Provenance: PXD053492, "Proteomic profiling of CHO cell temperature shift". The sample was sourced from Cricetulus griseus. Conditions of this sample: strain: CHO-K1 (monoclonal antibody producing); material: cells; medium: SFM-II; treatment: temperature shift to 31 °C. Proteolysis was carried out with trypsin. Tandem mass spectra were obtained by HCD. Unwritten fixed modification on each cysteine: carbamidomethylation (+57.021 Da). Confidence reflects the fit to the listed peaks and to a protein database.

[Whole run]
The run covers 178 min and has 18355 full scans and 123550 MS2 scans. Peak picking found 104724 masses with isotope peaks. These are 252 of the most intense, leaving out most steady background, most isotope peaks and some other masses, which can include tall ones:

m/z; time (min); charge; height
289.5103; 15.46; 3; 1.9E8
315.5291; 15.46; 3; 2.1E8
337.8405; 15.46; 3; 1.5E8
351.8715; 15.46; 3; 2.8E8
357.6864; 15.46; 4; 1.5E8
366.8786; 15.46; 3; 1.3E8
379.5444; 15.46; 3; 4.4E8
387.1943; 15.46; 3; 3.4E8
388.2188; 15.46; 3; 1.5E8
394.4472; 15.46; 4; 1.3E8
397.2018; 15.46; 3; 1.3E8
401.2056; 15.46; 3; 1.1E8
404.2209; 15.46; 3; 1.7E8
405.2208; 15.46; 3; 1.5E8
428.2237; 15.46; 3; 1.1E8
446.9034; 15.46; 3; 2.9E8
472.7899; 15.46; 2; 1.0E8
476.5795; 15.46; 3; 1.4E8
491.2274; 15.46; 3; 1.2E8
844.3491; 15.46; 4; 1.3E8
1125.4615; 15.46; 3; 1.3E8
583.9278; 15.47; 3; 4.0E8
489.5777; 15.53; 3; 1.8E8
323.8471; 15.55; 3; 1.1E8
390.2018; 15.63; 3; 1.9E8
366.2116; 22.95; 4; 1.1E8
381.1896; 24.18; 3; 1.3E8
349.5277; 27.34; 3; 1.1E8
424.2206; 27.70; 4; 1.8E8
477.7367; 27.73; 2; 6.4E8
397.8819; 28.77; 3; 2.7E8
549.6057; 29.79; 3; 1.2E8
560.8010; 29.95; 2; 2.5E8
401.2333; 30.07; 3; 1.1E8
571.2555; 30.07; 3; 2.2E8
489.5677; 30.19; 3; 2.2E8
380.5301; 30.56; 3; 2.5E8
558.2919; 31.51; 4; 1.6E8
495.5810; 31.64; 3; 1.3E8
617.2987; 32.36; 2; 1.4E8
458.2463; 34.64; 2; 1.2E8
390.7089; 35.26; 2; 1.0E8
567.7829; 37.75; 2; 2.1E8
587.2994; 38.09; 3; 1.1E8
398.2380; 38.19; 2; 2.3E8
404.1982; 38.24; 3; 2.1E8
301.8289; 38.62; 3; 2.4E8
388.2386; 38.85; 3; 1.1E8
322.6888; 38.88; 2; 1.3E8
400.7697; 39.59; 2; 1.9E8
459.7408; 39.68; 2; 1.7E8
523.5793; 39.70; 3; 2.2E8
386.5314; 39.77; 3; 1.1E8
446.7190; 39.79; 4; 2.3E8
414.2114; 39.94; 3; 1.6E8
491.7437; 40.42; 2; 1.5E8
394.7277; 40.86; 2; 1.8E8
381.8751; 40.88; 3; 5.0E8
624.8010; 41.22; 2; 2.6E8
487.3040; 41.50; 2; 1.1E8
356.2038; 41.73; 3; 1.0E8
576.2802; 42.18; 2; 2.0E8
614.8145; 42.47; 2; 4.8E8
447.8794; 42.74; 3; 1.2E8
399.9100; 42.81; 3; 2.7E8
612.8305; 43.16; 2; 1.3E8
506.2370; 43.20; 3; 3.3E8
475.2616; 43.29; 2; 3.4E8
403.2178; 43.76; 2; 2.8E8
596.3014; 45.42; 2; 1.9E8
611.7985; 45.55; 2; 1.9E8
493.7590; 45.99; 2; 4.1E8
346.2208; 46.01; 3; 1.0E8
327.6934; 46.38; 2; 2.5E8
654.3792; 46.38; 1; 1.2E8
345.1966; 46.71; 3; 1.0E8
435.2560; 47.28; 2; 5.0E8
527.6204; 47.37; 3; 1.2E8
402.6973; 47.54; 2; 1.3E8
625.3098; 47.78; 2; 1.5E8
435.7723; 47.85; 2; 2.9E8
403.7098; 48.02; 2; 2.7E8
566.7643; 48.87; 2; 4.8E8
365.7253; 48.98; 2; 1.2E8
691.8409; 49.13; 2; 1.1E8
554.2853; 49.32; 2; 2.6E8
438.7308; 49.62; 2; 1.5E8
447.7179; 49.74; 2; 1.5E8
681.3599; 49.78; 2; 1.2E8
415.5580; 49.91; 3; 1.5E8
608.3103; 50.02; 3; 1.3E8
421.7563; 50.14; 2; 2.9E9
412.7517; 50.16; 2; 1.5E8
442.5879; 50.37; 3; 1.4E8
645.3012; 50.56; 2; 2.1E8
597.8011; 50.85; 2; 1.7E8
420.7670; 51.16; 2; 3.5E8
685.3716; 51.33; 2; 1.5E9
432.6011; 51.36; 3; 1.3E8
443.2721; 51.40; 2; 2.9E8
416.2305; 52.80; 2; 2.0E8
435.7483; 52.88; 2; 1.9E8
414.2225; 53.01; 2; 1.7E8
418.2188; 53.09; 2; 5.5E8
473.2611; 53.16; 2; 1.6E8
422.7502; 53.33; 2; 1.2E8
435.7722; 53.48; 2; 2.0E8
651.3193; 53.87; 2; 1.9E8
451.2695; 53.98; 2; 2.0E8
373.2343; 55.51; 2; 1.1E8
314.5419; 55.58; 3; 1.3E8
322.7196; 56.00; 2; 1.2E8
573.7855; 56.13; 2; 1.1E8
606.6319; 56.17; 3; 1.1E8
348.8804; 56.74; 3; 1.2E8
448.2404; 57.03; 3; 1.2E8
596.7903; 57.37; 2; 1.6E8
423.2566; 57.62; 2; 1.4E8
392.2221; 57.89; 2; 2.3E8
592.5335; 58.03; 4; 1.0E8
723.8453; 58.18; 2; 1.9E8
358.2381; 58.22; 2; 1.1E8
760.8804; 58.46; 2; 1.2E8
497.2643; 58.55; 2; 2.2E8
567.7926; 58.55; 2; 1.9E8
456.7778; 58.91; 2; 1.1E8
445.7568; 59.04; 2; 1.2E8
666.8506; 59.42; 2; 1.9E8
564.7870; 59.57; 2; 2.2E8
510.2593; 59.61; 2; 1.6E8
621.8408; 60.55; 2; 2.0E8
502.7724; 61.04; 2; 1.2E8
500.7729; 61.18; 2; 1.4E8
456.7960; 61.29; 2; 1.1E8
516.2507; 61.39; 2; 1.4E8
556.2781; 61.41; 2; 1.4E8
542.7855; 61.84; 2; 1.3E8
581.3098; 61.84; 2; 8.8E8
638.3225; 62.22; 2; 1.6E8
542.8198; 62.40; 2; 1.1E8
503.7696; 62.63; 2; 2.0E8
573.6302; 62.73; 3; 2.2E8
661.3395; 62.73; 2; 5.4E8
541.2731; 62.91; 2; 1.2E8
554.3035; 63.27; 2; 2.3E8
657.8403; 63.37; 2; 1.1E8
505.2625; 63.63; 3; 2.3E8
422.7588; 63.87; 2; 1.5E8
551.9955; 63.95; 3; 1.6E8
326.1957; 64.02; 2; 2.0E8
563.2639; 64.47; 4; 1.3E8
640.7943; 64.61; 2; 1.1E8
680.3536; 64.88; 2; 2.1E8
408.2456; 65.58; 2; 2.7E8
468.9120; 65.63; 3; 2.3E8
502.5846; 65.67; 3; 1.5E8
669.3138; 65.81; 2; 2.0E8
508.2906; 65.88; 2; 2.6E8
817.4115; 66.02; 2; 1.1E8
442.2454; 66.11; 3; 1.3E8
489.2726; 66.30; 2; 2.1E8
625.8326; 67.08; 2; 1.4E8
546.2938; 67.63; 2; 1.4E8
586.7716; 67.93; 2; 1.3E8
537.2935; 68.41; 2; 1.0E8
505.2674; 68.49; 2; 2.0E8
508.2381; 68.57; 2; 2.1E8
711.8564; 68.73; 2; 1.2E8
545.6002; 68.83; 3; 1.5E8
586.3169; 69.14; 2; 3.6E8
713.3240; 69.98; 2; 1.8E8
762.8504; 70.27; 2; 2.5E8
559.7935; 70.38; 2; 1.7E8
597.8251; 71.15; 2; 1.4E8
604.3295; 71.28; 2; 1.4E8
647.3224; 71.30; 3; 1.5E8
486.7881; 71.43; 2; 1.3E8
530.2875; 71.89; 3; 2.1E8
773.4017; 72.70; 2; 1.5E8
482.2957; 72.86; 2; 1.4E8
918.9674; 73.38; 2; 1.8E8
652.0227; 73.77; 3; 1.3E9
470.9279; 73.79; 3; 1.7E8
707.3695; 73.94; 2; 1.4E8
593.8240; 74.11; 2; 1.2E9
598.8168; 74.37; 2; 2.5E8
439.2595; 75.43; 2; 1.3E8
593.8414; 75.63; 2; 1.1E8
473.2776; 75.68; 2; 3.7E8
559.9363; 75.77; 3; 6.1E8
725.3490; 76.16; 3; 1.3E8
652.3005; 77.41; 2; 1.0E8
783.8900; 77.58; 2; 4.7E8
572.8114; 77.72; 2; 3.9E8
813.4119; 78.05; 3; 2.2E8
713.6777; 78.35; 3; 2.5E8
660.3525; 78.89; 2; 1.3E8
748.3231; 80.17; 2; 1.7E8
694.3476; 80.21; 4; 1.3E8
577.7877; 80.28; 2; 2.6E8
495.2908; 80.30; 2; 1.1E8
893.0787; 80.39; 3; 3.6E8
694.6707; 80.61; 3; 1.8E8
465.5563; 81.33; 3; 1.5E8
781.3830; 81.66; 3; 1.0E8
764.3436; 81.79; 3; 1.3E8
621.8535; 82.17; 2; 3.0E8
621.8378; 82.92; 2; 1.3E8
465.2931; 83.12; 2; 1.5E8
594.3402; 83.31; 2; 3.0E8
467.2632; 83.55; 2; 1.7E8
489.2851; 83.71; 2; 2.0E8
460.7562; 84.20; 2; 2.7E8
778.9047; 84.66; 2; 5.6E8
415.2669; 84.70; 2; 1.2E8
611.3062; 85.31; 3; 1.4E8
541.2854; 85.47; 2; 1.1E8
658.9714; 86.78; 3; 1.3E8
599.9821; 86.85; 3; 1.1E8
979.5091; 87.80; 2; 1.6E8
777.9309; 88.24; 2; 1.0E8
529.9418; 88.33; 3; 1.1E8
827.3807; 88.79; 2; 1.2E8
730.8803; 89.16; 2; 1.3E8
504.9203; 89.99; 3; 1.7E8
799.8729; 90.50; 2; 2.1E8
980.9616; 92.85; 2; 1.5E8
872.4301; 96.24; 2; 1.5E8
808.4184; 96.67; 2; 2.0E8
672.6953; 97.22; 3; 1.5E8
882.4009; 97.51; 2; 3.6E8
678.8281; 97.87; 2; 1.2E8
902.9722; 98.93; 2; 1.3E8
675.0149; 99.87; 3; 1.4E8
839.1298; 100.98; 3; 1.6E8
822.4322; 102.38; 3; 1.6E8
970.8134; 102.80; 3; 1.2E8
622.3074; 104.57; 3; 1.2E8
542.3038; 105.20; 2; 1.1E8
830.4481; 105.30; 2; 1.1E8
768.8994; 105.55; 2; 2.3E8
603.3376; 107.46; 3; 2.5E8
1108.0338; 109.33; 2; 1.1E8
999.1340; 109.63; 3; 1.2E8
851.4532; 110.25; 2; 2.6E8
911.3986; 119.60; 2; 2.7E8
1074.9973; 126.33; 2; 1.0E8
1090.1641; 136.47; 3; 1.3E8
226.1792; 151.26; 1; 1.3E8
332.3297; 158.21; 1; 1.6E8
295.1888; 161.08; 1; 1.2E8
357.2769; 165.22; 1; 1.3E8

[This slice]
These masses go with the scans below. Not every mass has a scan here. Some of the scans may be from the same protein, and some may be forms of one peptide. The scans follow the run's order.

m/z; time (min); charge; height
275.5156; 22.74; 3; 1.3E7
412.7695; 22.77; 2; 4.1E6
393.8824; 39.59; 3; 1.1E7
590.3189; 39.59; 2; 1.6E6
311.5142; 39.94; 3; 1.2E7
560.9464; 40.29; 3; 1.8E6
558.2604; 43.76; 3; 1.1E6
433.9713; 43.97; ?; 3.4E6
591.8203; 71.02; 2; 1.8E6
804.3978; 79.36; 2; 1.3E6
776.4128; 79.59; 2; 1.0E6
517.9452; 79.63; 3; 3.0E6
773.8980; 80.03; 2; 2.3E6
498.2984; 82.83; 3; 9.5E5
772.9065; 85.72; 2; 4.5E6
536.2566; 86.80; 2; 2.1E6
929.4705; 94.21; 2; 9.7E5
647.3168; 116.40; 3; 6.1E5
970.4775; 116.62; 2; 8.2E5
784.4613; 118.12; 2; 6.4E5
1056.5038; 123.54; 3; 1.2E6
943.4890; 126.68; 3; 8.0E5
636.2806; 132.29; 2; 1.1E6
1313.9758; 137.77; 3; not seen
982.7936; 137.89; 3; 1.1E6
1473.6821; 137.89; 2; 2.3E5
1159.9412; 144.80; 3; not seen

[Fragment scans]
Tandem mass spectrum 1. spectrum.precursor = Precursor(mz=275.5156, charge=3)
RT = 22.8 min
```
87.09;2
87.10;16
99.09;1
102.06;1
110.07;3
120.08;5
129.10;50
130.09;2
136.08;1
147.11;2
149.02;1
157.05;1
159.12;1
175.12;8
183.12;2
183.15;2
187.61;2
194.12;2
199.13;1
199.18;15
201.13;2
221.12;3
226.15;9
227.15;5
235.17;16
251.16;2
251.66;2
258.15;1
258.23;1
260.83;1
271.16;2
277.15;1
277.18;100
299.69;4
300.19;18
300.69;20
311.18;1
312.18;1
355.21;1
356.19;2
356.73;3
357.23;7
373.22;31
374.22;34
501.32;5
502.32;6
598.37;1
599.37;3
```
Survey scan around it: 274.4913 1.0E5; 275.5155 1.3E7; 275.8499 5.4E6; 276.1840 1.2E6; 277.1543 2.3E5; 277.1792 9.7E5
Labelled peaks: 175.12 [y1] | 199.18 [a2] | 251.16 [y4^2] | 299.69 [y5^2] | 355.21 [y3-H2O] | 356.19 [y3-NH3] | 373.22 [y3] | 501.32 [y4] | 598.37 [y5]
First choice: ILPKPTR
Est. probability: 0.95

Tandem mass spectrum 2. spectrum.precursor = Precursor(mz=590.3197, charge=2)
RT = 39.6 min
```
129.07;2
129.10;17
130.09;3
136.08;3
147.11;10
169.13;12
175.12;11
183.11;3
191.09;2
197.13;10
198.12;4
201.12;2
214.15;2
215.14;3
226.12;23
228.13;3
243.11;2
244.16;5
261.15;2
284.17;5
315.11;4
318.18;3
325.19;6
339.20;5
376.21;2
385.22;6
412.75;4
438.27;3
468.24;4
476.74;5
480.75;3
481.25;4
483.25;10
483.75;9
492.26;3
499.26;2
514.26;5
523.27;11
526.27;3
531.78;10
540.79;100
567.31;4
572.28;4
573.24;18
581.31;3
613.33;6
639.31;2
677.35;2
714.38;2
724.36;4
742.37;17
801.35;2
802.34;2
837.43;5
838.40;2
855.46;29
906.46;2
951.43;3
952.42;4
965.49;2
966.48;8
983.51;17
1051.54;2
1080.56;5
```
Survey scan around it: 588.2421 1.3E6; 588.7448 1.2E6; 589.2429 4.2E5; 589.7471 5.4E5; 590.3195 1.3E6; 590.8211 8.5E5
Labelled peaks: 129.10 [y1-H2O] | 130.09 [y1-NH3] | 147.11 [y1] | 169.13 [a2] | 197.13 [b2] | 198.12 [internal PQ-CO] | 226.12 [internal PQ] | 284.17 [y2] | 325.19 [b3] | 339.20 [internal PQI] | 385.22 [y3] | 438.27 [b4] | 468.24 [internal PQIE] | 483.25 [y8-H2O^2] | 483.75 [y8-NH3^2] | 492.26 [y8^2] | 514.26 [y4] | 531.78 [y9-H2O^2] | 540.79 [y9^2] | 567.31 [b5] | 613.33 [y5] | 724.36 [y6-H2O] | 742.37 [y6] | 855.46 [y7] | 966.48 [y8-NH3] | 983.51 [y8] | 1080.56 [y9]
First choice: VPQIEVETHK
Est. probability: 0.99

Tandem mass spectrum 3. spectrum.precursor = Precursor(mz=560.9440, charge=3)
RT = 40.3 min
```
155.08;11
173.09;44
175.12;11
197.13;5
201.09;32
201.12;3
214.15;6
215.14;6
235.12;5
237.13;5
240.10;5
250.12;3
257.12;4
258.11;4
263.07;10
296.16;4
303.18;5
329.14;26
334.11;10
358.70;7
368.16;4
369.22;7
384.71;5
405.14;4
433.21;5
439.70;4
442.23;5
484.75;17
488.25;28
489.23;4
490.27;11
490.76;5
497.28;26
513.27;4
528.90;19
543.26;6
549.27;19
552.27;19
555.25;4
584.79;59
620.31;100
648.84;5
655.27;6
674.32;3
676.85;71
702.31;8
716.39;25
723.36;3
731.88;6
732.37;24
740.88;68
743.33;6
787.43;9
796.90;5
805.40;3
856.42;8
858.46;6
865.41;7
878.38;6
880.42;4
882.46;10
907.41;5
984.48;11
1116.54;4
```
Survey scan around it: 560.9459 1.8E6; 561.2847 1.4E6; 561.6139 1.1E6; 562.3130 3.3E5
Labelled peaks: 173.09 [a2] | 175.12 [y1] | 201.09 [b2] | 240.10 [internal EQ-H2O] | 258.11 [internal EQ] | 329.14 [b3] | 369.22 [y3] | 384.71 [y6^2] | 442.23 [b4] | 484.75 [y8^2] | 497.28 [y4] | 513.27 [b5] | 549.27 [y9^2] | 584.79 [y10^2] | 620.31 [y11^2] | 676.85 [y12^2] | 731.88 [y13-H2O^2] | 732.37 [y13-NH3^2] | 740.88 [y13^2] | 805.40 [y14^2] | 880.42 [y7-NH3]
First choice: AEQLAAEAERDQPPR
Est. probability: 0.99

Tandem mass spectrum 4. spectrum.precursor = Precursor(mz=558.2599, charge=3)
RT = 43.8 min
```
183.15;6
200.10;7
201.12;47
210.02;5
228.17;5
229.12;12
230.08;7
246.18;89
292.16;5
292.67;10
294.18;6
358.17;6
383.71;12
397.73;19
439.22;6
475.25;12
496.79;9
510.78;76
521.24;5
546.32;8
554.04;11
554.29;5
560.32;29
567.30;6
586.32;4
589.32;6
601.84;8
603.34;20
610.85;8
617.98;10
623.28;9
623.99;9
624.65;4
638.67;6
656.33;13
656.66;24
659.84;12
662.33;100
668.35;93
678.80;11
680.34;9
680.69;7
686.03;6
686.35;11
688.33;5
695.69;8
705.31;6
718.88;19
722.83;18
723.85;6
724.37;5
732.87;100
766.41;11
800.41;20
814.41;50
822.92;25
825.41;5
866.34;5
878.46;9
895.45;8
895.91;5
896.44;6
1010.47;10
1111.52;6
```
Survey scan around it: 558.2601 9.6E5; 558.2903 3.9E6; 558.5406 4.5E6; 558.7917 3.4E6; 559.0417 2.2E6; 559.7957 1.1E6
Labelled peaks: 201.12 [a2] | 229.12 [b2] | 294.18 [y2] | 623.28 [y10^2] | 678.80 [y11-NH3^2] | 722.83 [y12^2] | 825.41 [y6] | 896.44 [y7]
First choice: DLAQYDAAHHQEFK
Est. probability: 0.90
Another precursor seems to contribute: RSPSRPLPEVTDEYKNDVK, 4+, precursor 558.29. Ions: 246.18 [y2] | 475.25 [y4] | 603.34 [y5] | 766.41 [y6] | 895.45 [y7] | 1111.52 [y9]

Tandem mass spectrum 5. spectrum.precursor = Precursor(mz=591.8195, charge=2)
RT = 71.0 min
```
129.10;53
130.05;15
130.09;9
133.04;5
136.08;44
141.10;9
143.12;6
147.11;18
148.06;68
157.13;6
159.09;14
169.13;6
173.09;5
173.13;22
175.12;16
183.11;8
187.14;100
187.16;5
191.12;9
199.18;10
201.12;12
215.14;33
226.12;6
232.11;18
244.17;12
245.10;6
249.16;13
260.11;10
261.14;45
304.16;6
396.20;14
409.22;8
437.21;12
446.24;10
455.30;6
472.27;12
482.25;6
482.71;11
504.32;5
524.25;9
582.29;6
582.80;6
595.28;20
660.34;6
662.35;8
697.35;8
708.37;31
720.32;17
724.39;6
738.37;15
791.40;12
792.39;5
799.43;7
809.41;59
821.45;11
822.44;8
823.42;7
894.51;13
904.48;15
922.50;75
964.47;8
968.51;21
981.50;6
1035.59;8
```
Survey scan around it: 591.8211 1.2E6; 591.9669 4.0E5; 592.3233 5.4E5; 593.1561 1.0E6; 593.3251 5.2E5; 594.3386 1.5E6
Labelled peaks: 130.05 [y1-H2O] | 148.06 [y1] | 173.09 [internal TA] | 187.14 [a2] | 215.14 [b2] | 261.14 [y2] | 396.20 [b8-H2O^2] | 409.22 [internal TAVH] | 437.21 [internal HDAI] | 697.35 [y6] | 738.37 [b7] | 791.40 [b8-H2O] | 809.41 [b8] | 904.48 [b9-H2O] | 922.50 [b9] | 968.51 [y9] | 1035.59 [b10]
First choice: TLTAVHDAILE
Est. probability: 0.99

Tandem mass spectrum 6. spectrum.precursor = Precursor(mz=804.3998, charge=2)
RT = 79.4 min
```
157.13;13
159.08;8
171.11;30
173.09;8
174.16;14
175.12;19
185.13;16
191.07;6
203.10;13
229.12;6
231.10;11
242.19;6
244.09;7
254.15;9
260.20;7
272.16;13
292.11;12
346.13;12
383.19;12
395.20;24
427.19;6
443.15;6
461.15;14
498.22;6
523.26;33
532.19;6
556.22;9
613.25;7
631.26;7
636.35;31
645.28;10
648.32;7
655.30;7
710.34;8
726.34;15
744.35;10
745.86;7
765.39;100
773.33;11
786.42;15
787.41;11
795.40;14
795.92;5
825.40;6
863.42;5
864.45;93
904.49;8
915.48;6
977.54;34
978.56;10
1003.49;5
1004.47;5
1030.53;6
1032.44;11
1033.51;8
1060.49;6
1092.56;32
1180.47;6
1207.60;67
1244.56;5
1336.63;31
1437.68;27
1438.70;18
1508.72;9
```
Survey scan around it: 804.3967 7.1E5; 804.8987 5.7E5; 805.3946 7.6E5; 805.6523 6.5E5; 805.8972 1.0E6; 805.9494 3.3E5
Labelled peaks: 171.11 [b2] | 173.09 [internal AT] | 175.12 [y1] | 203.10 [internal TE-CO] | 229.12 [internal DL] | 231.10 [internal TE] | 254.15 [b3-H2O] | 272.16 [b3] | 346.13 [internal TED] | 383.19 [b4-H2O] | 395.20 [y3] | 461.15 [internal TEDD] | 498.22 [b5-H2O] | 523.26 [y4] | 613.25 [b6-H2O] | 631.26 [b6] | 636.35 [y5] | 710.34 [y12-H2O^2] | 726.34 [b7-H2O] | 745.86 [y13-H2O^2] | 765.39 [y6] | 795.40 [precursor-H2O^2] | 825.40 [b8-H2O] | 864.45 [y7] | 977.54 [y8] | 1092.56 [y9] | 1207.60 [y10] | 1336.63 [y11] | 1437.68 [y12] | 1508.72 [y13]
First choice: VATEDDLVEIQGYR
Est. probability: 0.99

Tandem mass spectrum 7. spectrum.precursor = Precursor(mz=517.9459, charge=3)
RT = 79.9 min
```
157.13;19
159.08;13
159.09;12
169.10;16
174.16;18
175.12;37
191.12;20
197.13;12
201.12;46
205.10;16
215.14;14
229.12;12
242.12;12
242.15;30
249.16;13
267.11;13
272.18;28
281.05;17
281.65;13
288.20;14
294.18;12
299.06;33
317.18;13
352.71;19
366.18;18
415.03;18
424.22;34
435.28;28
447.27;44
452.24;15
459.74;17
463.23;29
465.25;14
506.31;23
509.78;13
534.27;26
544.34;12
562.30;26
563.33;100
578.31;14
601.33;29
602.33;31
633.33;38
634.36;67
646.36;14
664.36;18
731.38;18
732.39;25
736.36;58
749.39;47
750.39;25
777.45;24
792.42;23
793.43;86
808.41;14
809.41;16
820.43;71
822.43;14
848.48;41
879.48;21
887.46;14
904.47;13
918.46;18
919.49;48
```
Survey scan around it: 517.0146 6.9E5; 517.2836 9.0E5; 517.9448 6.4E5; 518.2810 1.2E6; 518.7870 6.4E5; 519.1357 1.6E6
Labelled peaks: 169.10 [b2] | 175.12 [y1] | 288.20 [y2] | 317.18 [b6^2] | 366.18 [internal VEH] | 435.28 [y3] | 459.74 [b9^2] | 463.23 [internal PVEH] | 465.25 [internal VEHV] | 506.31 [y4] | 509.78 [y10^2] | 534.27 [b5] | 562.30 [internal PVEHV] | 563.33 [y5] | 578.31 [y11^2] | 633.33 [b6] | 634.36 [y6] | 731.38 [y7-H2O] | 732.39 [b7] | 749.39 [y7] | 820.43 [y8] | 918.46 [b9] | 919.49 [y9]
First choice: APVEHVVADAGAFLR
Est. probability: 0.99

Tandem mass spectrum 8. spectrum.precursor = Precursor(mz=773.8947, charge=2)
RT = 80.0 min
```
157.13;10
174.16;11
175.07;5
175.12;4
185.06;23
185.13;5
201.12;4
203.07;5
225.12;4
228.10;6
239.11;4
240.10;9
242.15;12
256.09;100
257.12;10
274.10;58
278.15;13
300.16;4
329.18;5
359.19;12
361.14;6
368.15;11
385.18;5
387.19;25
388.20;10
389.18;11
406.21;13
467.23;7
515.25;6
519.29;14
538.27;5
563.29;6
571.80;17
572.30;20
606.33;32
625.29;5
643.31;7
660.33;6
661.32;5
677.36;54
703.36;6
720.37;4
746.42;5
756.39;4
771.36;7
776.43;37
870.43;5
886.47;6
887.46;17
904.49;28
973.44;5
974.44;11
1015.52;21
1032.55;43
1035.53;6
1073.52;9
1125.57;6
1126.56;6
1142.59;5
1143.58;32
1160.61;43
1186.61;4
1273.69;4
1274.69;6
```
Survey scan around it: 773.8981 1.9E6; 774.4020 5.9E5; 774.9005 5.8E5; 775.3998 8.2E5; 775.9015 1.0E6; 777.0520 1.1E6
Labelled peaks: 157.13 [internal AI-CO] | 175.07 [a2] | 185.06 [b2-H2O] | 185.13 [internal AI] | 201.12 [internal SL] | 203.07 [b2] | 242.15 [internal IQ] | 256.09 [b3-H2O] | 257.12 [internal QQ] | 274.10 [b3] | 278.15 [y2] | 329.18 [internal SLQ] | 359.19 [a4] | 385.18 [internal QQQ] | 387.19 [b4] | 388.20 [y3-H2O] | 389.18 [y3-NH3] | 406.21 [y3] | 515.25 [b5] | 519.29 [y4] | 571.80 [y10-H2O^2] | 572.30 [y10-H2O^2+i] | 606.33 [y5] | 625.29 [b6-H2O] | 660.33 [y6-NH3] | 677.36 [y6] | 771.36 [b7] | 776.43 [y7] | 870.43 [b8] | 887.46 [y8-NH3] | 904.49 [y8] | 1015.52 [y9-NH3] | 1032.55 [y9] | 1142.59 [y10-H2O] | 1143.58 [y10-NH3] | 1160.61 [y10] | 1273.69 [y11] | 1274.69 [y11+i]
First choice: DSAIQQQVASLQMK
Est. probability: 0.99

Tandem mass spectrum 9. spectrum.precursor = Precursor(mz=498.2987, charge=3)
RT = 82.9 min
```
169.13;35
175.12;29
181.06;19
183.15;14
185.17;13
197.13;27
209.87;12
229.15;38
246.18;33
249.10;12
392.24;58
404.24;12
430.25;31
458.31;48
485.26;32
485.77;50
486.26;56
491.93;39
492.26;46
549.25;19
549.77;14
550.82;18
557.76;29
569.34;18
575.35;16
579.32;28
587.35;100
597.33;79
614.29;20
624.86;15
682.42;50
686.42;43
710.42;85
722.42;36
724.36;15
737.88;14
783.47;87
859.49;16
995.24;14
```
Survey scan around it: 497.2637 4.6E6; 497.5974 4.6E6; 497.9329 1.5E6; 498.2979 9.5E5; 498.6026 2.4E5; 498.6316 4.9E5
Labelled peaks: 169.13 [internal PV-CO] | 175.12 [y1] | 197.13 [internal PV] | 392.24 [y7^2] | 404.24 [b7^2] | 458.31 [y4] | 569.34 [y5-H2O] | 579.32 [b5-H2O] | 587.35 [y5] | 597.33 [b5] | 682.42 [a6] | 686.42 [y6] | 710.42 [b6] | 783.47 [y7]
First choice: RPLETLPVEGLIR
Est. probability: 0.99

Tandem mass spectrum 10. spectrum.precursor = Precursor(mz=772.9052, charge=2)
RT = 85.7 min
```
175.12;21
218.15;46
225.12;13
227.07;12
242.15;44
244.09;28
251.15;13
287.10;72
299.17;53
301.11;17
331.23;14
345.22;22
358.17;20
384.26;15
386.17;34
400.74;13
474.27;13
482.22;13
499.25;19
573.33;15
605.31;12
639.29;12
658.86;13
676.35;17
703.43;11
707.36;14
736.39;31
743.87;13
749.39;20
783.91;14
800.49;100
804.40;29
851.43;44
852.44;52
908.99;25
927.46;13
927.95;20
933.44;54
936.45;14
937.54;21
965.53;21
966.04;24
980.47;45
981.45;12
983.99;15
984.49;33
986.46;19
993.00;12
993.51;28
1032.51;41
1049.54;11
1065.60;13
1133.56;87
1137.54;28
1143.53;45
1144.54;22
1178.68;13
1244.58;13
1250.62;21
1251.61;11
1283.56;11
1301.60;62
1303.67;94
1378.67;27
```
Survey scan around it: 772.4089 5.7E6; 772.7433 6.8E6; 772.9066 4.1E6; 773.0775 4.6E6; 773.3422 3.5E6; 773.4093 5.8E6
Labelled peaks: 175.12 [y1] | 225.12 [b2-NH3] | 242.15 [b2] | 299.17 [b3] | 605.31 [y5] | 676.35 [y6] | 707.36 [y13-H2O^2] | 804.40 [y7] | 852.44 [b8-NH3] | 933.44 [y8] | 1032.51 [y9] | 1133.56 [y10] | 1303.67 [y12]
First choice: IQGLTVEQAEAVMR
Est. probability: 0.99
Another precursor seems to contribute: DGNVLLHEMQIQHPTASLIAK, 3+, precursor 772.41. Ions: 218.15 [y2] | 287.10 [b3] | 331.23 [y3] | 386.17 [b4] | 499.25 [b5] | 800.49 [y8] | 1065.60 [y10] | 1137.54 [b10] | 1178.68 [y11] | 1250.62 [b11] | 1378.67 [b12]

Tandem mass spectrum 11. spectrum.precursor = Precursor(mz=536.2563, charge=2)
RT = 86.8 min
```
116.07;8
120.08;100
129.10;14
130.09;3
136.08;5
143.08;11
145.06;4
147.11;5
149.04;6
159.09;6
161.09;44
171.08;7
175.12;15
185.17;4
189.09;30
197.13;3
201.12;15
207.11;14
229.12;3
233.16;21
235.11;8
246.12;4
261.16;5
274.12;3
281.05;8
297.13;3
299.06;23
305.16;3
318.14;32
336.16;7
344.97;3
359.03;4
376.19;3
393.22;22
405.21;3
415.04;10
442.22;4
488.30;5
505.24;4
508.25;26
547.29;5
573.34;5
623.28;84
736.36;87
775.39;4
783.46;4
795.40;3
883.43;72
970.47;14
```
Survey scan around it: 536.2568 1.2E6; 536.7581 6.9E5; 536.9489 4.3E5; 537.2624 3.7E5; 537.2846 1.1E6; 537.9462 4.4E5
Labelled peaks: 120.08 [immonium F] | 161.09 [a2] | 171.08 [b2-H2O] | 175.12 [y1] | 189.09 [b2] | 201.12 [internal LD-CO] | 207.11 [internal SF-CO] | 229.12 [internal LD] | 233.16 [internal FL-CO] | 235.11 [internal SF] | 261.16 [internal FL] | 305.16 [y2-NH3] | 318.14 [b3-H2O] | 336.16 [b3] | 376.19 [y3-NH3] | 393.22 [y3] | 442.22 [y7^2] | 508.25 [y4] | 623.28 [y5] | 736.36 [y6] | 883.43 [y7] | 970.47 [y8]
First choice: TSFLDDAFR
Est. probability: 0.99

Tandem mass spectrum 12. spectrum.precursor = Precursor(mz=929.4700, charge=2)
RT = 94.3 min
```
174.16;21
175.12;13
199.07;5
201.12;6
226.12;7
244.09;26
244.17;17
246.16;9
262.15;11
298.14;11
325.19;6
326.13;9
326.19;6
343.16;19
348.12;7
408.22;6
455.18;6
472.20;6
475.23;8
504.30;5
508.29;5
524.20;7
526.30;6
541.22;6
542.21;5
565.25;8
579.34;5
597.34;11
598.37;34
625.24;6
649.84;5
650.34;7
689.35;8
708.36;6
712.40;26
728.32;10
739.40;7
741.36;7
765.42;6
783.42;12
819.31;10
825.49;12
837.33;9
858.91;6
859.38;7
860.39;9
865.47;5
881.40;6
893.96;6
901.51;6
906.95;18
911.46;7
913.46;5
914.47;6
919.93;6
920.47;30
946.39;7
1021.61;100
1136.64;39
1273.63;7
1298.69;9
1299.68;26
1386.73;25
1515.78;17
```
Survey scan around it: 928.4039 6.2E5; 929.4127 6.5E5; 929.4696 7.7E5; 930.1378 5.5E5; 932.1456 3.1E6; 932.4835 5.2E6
Labelled peaks: 175.12 [y1] | 244.09 [b2] | 325.19 [internal LNP] | 326.13 [b3-NH3] | 343.16 [b3] | 455.18 [b4-NH3] | 472.20 [b4] | 542.21 [b5-NH3] | 598.37 [y5] | 712.40 [y6] | 819.31 [b7-H2O] | 825.49 [y7] | 837.33 [b7] | 920.47 [precursor-H2O^2] | 1021.61 [y9] | 1136.64 [y10] | 1386.73 [y12] | 1515.78 [y13]
First choice: QDVESYDPVLNPVLNR
Est. probability: 0.99

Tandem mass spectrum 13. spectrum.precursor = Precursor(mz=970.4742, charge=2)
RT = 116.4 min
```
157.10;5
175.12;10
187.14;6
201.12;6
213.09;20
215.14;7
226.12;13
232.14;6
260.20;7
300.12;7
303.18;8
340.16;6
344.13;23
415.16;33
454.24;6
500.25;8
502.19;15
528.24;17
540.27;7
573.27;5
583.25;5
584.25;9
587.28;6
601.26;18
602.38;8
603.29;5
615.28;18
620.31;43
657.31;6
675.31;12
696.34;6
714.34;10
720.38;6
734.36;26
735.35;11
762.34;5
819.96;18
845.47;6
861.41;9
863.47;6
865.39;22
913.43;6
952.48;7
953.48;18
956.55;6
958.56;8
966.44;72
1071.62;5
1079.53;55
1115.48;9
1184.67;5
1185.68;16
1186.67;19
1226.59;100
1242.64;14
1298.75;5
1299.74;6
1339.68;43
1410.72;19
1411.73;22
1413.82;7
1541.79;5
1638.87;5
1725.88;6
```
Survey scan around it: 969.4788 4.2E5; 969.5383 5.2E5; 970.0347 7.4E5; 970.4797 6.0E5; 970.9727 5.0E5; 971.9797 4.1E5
Labelled peaks: 175.12 [y1] | 187.14 [internal IT-CO] | 213.09 [internal PD] | 215.14 [internal IT] | 232.14 [y2] | 300.12 [internal SPD] | 303.18 [y3] | 344.13 [internal PDM] | 415.16 [internal PDMA] | 528.24 [internal PDMAI] | 540.27 [y10^2] | 573.27 [a6] | 583.25 [b6-H2O] | 601.26 [b6] | 603.29 [y6-NH3] | 620.31 [y6] | 675.31 [internal PDMAIF] | 696.34 [b7-H2O] | 714.34 [b7] | 734.36 [y7] | 861.41 [b8] | 865.39 [y8] | 966.44 [y9] | 1079.53 [y10] | 1226.59 [y11] | 1339.68 [y12] | 1410.72 [y13] | 1411.73 [y13+i]
First choice: VSPDMAIFITMNPGYAGR
Est. probability: 0.99

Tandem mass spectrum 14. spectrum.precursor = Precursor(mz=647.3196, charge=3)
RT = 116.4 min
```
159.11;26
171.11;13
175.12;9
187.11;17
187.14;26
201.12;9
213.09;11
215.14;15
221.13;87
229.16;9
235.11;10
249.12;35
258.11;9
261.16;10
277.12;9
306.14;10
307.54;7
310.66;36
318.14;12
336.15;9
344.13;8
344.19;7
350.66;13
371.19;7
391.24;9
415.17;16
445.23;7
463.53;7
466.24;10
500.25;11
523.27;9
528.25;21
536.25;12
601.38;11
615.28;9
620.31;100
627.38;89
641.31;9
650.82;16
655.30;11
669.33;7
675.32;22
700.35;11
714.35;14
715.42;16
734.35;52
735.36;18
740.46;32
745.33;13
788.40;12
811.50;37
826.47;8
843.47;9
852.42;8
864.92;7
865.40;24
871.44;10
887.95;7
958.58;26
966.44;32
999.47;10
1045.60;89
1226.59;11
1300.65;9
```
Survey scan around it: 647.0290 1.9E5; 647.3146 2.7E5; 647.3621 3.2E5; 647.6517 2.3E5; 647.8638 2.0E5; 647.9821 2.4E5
Same neutral mass as scan 13, at another charge and at about the same time. The peaks in common include that scan's b7, y1, y6, y7, y8, y9 and y11.
Labelled peaks: 159.11 [a2] | 175.12 [y1] | 187.11 [b2] | 310.66 [y6^2] | 318.14 [internal PGY] | 415.17 [internal PDMA] | 466.24 [y4] | 523.27 [y5] | 528.25 [internal PDMAI] | 620.31 [y6] | 641.31 [precursor-H2O^3] | 675.32 [internal PDMAIF] | 714.35 [b7] | 734.35 [y7] | 865.40 [y8] | 966.44 [y9] | 1226.59 [y11]
First choice: VSPDMAIFITMNPGYAGR
Est. probability: 0.99

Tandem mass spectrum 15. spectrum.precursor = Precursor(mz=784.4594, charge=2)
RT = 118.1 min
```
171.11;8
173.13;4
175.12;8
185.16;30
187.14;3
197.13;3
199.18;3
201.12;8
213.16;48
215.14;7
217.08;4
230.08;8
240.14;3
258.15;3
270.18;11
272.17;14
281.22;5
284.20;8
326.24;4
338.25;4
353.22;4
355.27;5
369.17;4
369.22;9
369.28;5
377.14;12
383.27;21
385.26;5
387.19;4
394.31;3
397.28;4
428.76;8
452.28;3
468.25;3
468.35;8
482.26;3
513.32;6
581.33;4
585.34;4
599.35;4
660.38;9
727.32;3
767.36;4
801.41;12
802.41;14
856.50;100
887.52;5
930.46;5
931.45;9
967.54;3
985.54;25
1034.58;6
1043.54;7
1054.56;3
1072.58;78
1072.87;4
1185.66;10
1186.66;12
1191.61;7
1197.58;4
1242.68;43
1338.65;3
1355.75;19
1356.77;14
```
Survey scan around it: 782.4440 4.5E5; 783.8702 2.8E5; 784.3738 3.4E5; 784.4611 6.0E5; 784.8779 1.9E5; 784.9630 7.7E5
Labelled peaks: 171.11 [internal LG] | 173.13 [internal LS-CO] | 175.12 [y1] | 185.16 [a2] | 197.13 [internal PV] | 201.12 [internal LS] | 213.16 [b2] | 217.08 [internal SE] | 240.14 [internal GLS-H2O] | 258.15 [internal GLS] | 272.17 [y2] | 284.20 [internal LLG] | 326.24 [b3] | 355.27 [a4] | 383.27 [b4] | 385.26 [y3] | 387.19 [internal GLSE] | 397.28 [internal LLGL] | 428.76 [y7^2] | 513.32 [y4] | 585.34 [internal PVFQL] | 660.38 [y5] | 856.50 [y7] | 967.54 [y8-H2O] | 985.54 [y8] | 1054.56 [y9-H2O] | 1072.58 [y9] | 1185.66 [y10] | 1186.66 [y10+i] | 1242.68 [y11]
First choice: VLLGLSEPVFQLPR
Est. probability: 0.99
Another precursor seems to contribute: NDFFLEGPFMPPR, 2+, precursor 783.87. Ions: 230.08 [b2] | 369.22 [y3] | 377.14 [b3] | 801.41 [y7] | 1043.54 [y9]

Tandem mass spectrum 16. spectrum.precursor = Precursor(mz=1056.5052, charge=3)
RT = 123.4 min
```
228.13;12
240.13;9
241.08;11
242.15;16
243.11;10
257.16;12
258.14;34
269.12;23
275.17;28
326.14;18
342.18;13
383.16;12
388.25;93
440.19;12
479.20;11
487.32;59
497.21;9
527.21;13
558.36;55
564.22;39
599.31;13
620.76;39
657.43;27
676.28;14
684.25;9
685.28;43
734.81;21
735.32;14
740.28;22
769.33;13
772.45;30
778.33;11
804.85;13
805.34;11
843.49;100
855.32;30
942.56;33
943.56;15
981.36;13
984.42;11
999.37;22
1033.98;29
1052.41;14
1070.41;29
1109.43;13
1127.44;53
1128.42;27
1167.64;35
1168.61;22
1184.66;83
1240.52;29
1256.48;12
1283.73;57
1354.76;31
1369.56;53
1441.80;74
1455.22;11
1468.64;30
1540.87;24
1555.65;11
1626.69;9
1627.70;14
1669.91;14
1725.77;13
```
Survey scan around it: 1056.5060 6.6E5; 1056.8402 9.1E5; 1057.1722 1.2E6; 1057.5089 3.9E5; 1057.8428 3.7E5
Labelled peaks: 228.13 [internal VQ] | 241.08 [b2-H2O] | 242.15 [internal LQ] | 243.11 [internal QN] | 257.16 [y2-H2O] | 258.14 [y2-NH3] | 269.12 [internal PGGG] | 275.17 [y2] | 326.14 [internal PGGGG] | 342.18 [internal VQN] | 383.16 [internal PGGGGG] | 388.25 [y3] | 487.32 [y4] | 527.21 [b6] | 558.36 [y5] | 657.43 [y6] | 772.45 [y7] | 843.49 [y8] | 942.56 [y9] | 1167.64 [y11-NH3] | 1184.66 [y11] | 1283.73 [y12] | 1354.76 [y13] | 1441.80 [y14] | 1455.22 [y33^2] | 1540.87 [y15] | 1669.91 [y16]
First choice: (+42.01)-SEPGGGGGGGGGEDGSAGLEVSAVQNVADVAVLQK
Est. probability: 0.90

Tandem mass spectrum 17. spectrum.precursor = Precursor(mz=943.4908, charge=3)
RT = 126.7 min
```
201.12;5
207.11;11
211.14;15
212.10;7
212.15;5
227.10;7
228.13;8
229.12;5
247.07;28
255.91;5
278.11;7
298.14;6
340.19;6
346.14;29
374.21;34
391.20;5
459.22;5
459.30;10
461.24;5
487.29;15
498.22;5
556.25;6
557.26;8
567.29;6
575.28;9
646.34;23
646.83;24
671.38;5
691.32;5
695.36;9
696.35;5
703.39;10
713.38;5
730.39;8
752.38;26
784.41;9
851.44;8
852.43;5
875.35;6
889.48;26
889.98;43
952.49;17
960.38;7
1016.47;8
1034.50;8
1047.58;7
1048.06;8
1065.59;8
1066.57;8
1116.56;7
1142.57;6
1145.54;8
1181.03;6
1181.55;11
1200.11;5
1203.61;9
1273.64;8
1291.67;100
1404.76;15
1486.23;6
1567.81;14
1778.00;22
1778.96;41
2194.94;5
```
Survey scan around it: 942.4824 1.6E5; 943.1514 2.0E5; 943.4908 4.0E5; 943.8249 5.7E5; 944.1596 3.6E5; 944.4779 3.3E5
Labelled peaks: 201.12 [internal TV] | 211.14 [internal IP] | 227.10 [internal PE] | 228.13 [internal LN] | 247.07 [b2] | 278.11 [internal NY] | 340.19 [internal LPE] | 346.14 [b3] | 374.21 [internal PIY] | 391.20 [internal LNY] | 459.22 [b4] | 461.24 [y4] | 487.29 [internal IPIY] | 556.25 [b5-NH3] | 646.34 [y12^2] | 646.83 [y12^2+i] | 695.36 [y6] | 752.38 [y7] | 784.41 [y14^2] | 851.44 [y8] | 889.48 [y16^2] | 889.98 [y16^2+i] | 952.49 [y9] | 1034.50 [b9-NH3] | 1047.58 [y10-H2O] | 1065.59 [y10] | 1291.67 [y12] | 1404.76 [y13] | 1567.81 [y14]
First choice: MDVLNYTTIPIYLPEITVGPHQGTR
Est. probability: 0.99

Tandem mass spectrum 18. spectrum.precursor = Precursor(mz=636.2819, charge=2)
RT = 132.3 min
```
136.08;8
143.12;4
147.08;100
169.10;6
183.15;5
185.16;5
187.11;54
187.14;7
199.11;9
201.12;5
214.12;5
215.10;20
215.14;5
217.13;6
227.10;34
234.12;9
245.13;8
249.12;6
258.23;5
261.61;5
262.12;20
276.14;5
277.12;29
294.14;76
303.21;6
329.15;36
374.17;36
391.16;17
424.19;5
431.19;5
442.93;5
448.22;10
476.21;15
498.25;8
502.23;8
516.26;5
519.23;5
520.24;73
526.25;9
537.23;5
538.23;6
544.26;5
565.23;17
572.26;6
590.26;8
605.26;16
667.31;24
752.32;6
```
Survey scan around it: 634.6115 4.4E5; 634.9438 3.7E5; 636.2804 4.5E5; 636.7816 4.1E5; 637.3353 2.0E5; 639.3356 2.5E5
Labelled peaks: 147.08 [y1] | 187.11 [a2] | 199.11 [internal PE-CO] | 214.12 [internal VN] | 215.10 [b2] | 217.13 [internal FP-CO] | 227.10 [internal PE] | 234.12 [internal NF-CO] | 245.13 [internal FP] | 262.12 [internal NF] | 276.14 [y2-H2O] | 277.12 [y2-NH3] | 294.14 [y2] | 329.15 [b3] | 374.17 [internal EFP] | 391.16 [internal NFE] | 424.19 [internal FEF] | 448.22 [a4] | 476.21 [b4] | 502.23 [y4-H2O] | 520.24 [y4] | 538.23 [internal NFEF] | 605.26 [b5] | 667.31 [y5] | 752.32 [b6]
First choice: DVNFEFPEFQ
Est. probability: 0.99

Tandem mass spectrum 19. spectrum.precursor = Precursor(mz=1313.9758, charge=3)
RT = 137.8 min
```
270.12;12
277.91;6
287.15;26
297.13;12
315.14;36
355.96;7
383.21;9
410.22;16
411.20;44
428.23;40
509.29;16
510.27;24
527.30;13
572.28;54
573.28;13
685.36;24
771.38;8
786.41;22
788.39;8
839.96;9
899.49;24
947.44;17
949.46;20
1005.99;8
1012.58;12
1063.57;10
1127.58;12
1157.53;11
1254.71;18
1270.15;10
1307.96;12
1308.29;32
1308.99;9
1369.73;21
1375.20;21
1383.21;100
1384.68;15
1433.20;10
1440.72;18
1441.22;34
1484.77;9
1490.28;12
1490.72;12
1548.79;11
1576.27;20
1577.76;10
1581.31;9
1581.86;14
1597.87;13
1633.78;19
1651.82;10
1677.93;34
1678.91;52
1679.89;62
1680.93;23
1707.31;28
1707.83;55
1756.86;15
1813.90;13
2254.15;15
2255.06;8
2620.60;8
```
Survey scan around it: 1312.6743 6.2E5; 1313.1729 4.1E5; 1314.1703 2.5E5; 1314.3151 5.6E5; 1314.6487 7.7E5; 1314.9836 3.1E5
Labelled peaks: 287.15 [a2] | 297.13 [b2-H2O] | 315.14 [b2] | 410.22 [b3-H2O] | 411.20 [b3-NH3] | 428.23 [b3] | 509.29 [b4-H2O] | 510.27 [b4-NH3] | 527.30 [b4] | 572.28 [y5] | 685.36 [y6] | 771.38 [b6-H2O] | 786.41 [y7] | 839.96 [y15-H2O^2] | 899.49 [y8] | 1012.58 [y9] | 1127.58 [y20^2] | 1157.53 [b10-H2O] | 1254.71 [y11] | 1270.15 [y22^2] | 1307.96 [precursor-H2O^3] | 1308.29 [precursor-NH3^3] | 1369.73 [y12] | 1383.21 [y24^2] | 1440.72 [y25^2] | 1441.22 [y25^2+i] | 1484.77 [y13] | 1490.28 [y26^2] | 1576.27 [y28^2] | 1577.76 [b27^2] | 1597.87 [y14] | 1633.78 [y29^2] | 1678.91 [y15-H2O] | 1679.89 [y15-NH3] | 1707.31 [y30^2] | 1756.86 [y31^2] | 2254.15 [y20]
First choice: QWIVFDGDVDPEWVENLNSVLDDNKLLTLPNGER
Est. probability: 0.99

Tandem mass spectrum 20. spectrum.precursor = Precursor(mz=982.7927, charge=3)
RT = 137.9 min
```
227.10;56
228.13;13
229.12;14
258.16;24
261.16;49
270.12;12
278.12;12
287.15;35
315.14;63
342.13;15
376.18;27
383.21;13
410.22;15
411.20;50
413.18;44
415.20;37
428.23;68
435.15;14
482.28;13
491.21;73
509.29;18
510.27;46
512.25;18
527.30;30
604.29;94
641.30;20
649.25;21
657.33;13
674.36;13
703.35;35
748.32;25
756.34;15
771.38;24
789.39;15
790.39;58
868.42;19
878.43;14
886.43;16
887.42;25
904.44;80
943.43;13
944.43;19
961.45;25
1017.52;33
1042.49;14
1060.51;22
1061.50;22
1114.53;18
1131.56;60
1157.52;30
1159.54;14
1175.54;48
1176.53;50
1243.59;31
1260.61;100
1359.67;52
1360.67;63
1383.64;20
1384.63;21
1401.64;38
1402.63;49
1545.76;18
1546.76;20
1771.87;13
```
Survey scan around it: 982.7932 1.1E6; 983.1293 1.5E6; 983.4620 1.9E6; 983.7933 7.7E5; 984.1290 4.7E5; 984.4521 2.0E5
Compared with scan 19, this peptide measures about 993.55 Da lighter. The peaks in common include scan 19's b2, b3 and b4. Shifted by that mass, divided by the ion's charge: scan 19's y11 to 261.16 (y2 here), y12 to 376.18 (y3 here), y13 to 491.21 (y4 here), y20 to 1260.61 (y11 here), y24^2 to 886.43 (y15^2 here).
Labelled peaks: 227.10 [internal PE] | 228.13 [internal NL] | 229.12 [internal VE] | 261.16 [y2] | 287.15 [a2] | 315.14 [b2] | 342.13 [internal DPE] | 376.18 [y3] | 410.22 [b3-H2O] | 411.20 [b3-NH3] | 413.18 [internal PEW] | 415.20 [internal EWV] | 428.23 [b3] | 435.15 [internal FDGD] | 491.21 [y4] | 509.29 [b4-H2O] | 510.27 [b4-NH3] | 527.30 [b4] | 604.29 [y5] | 657.33 [b5-NH3] | 674.36 [b5] | 703.35 [y6] | 771.38 [b6-H2O] | 789.39 [b6] | 790.39 [y7] | 886.43 [y15^2] | 887.42 [y8-NH3] | 904.44 [y8] | 943.43 [b8-H2O] | 961.45 [b8] | 1017.52 [y9] | 1042.49 [b9-H2O] | 1060.51 [b9] | 1114.53 [y10-NH3] | 1131.56 [y10] | 1157.52 [b10-H2O] | 1175.54 [b10] | 1243.59 [y11-NH3] | 1260.61 [y11] | 1359.67 [y12] | 1360.67 [y12+i] | 1383.64 [b12-H2O] | 1384.63 [b12-NH3] | 1401.64 [b12] | 1545.76 [y13] | 1546.76 [y13+i] | 1771.87 [y15]
First choice: QWIVFDGDVDPEWVENLNSVLDDNK
Est. probability: 0.99

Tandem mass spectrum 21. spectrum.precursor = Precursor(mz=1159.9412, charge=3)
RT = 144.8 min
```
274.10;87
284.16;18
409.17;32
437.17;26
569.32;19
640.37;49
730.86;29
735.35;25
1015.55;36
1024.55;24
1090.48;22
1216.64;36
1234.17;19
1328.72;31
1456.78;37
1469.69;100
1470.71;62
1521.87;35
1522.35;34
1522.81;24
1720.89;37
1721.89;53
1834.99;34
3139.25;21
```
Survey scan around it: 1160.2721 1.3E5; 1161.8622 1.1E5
Labelled peaks: 274.10 [b3] | 409.17 [a4] | 437.17 [b4] | 640.37 [y6] | 1015.55 [y9] | 1328.72 [y12] | 1456.78 [y13] | 1720.89 [y15] | 1721.89 [y15+i]
First choice: TGDYPSLSAIDIQVLALTYQLEAEFVGVSHLK
Est. probability: 0.60
Close rivals: none of these - 0.40

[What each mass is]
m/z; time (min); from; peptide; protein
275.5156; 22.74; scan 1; ILPKPTR; Rps7
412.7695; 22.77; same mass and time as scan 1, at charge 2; ILPKPTR; Rps7
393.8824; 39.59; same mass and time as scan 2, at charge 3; VPQIEVETHK; Dync1h1
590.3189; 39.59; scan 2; VPQIEVETHK; Dync1h1
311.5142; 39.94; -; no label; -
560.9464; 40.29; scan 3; AEQLAAEAERDQPPR; Xab2
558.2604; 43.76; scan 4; DLAQYDAAHHQEFK; Nucb1
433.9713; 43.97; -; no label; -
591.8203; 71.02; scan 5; TLTAVHDAILE; Rps7
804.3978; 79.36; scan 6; VATEDDLVEIQGYR; Mfn1
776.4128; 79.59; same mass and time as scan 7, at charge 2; APVEHVVADAGAFLR; RNA-binding protein NOB1 (A0A8C2LNC0)
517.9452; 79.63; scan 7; APVEHVVADAGAFLR; RNA-binding protein NOB1 (A0A8C2LNC0)
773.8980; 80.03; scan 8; DSAIQQQVASLQMK; Dync1h1
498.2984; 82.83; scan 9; RPLETLPVEGLIR; Dync1h1
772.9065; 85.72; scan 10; IQGLTVEQAEAVMR; Dync1h1
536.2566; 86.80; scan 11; TSFLDDAFR; Dync1h1
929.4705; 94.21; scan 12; QDVESYDPVLNPVLNR; Dync1h1
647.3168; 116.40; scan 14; VSPDMAIFITMNPGYAGR; Dync1h1
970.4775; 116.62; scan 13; VSPDMAIFITMNPGYAGR; Dync1h1
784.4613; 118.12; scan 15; VLLGLSEPVFQLPR; Mfn1
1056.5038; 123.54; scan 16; (+42.01)-SEPGGGGGGGGGEDGSAGLEVSAVQNVADVAVLQK; Dync1h1
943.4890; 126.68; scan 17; MDVLNYTTIPIYLPEITVGPHQGTR; NADH dehydrogenase [ubiquinone] 1 alpha subcomplex subunit 10, mitochondrial (G3H4S4)
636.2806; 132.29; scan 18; DVNFEFPEFQ; Rps7
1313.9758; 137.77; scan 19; QWIVFDGDVDPEWVENLNSVLDDNKLLTLPNGER; Dync1h1
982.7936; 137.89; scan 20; QWIVFDGDVDPEWVENLNSVLDDNK; Dync1h1
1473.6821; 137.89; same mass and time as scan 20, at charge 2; QWIVFDGDVDPEWVENLNSVLDDNK; Dync1h1
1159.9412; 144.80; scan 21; TGDYPSLSAIDIQVLALTYQLEAEFVGVSHLK (uncertain); RNA-binding protein NOB1 (A0A8C2LNC0), if the peptide is right

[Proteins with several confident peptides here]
- Scans 1, 5 and 18: 3 peptides of 40S ribosomal protein S7 (Rps7, A0A3L7HDQ3). These scans cover residues 100-106, 121-131 and 184-193 of its 194 residues.
- Scans 2, 8, 9, 10, 11, 12, 13, 14, 16, 19 and 20: 10 peptides of Cytoplasmic dynein 1 heavy chain 1 (Dync1h1, A0A8C2QIZ6). These scans cover residues 2-36, 1233-1246, 2012-2029, 2303-2336, 2556-2565, 2815-2827, 3616-3624, 3640-3655 and 3928-3941 of its 4650 residues.
- Scans 6 and 15: 2 peptides of Mitofusin-1 isoform X1 (Mfn1, A0A9J7F5F1). These scans cover residues 48-61 and 544-557 of its 741 residues.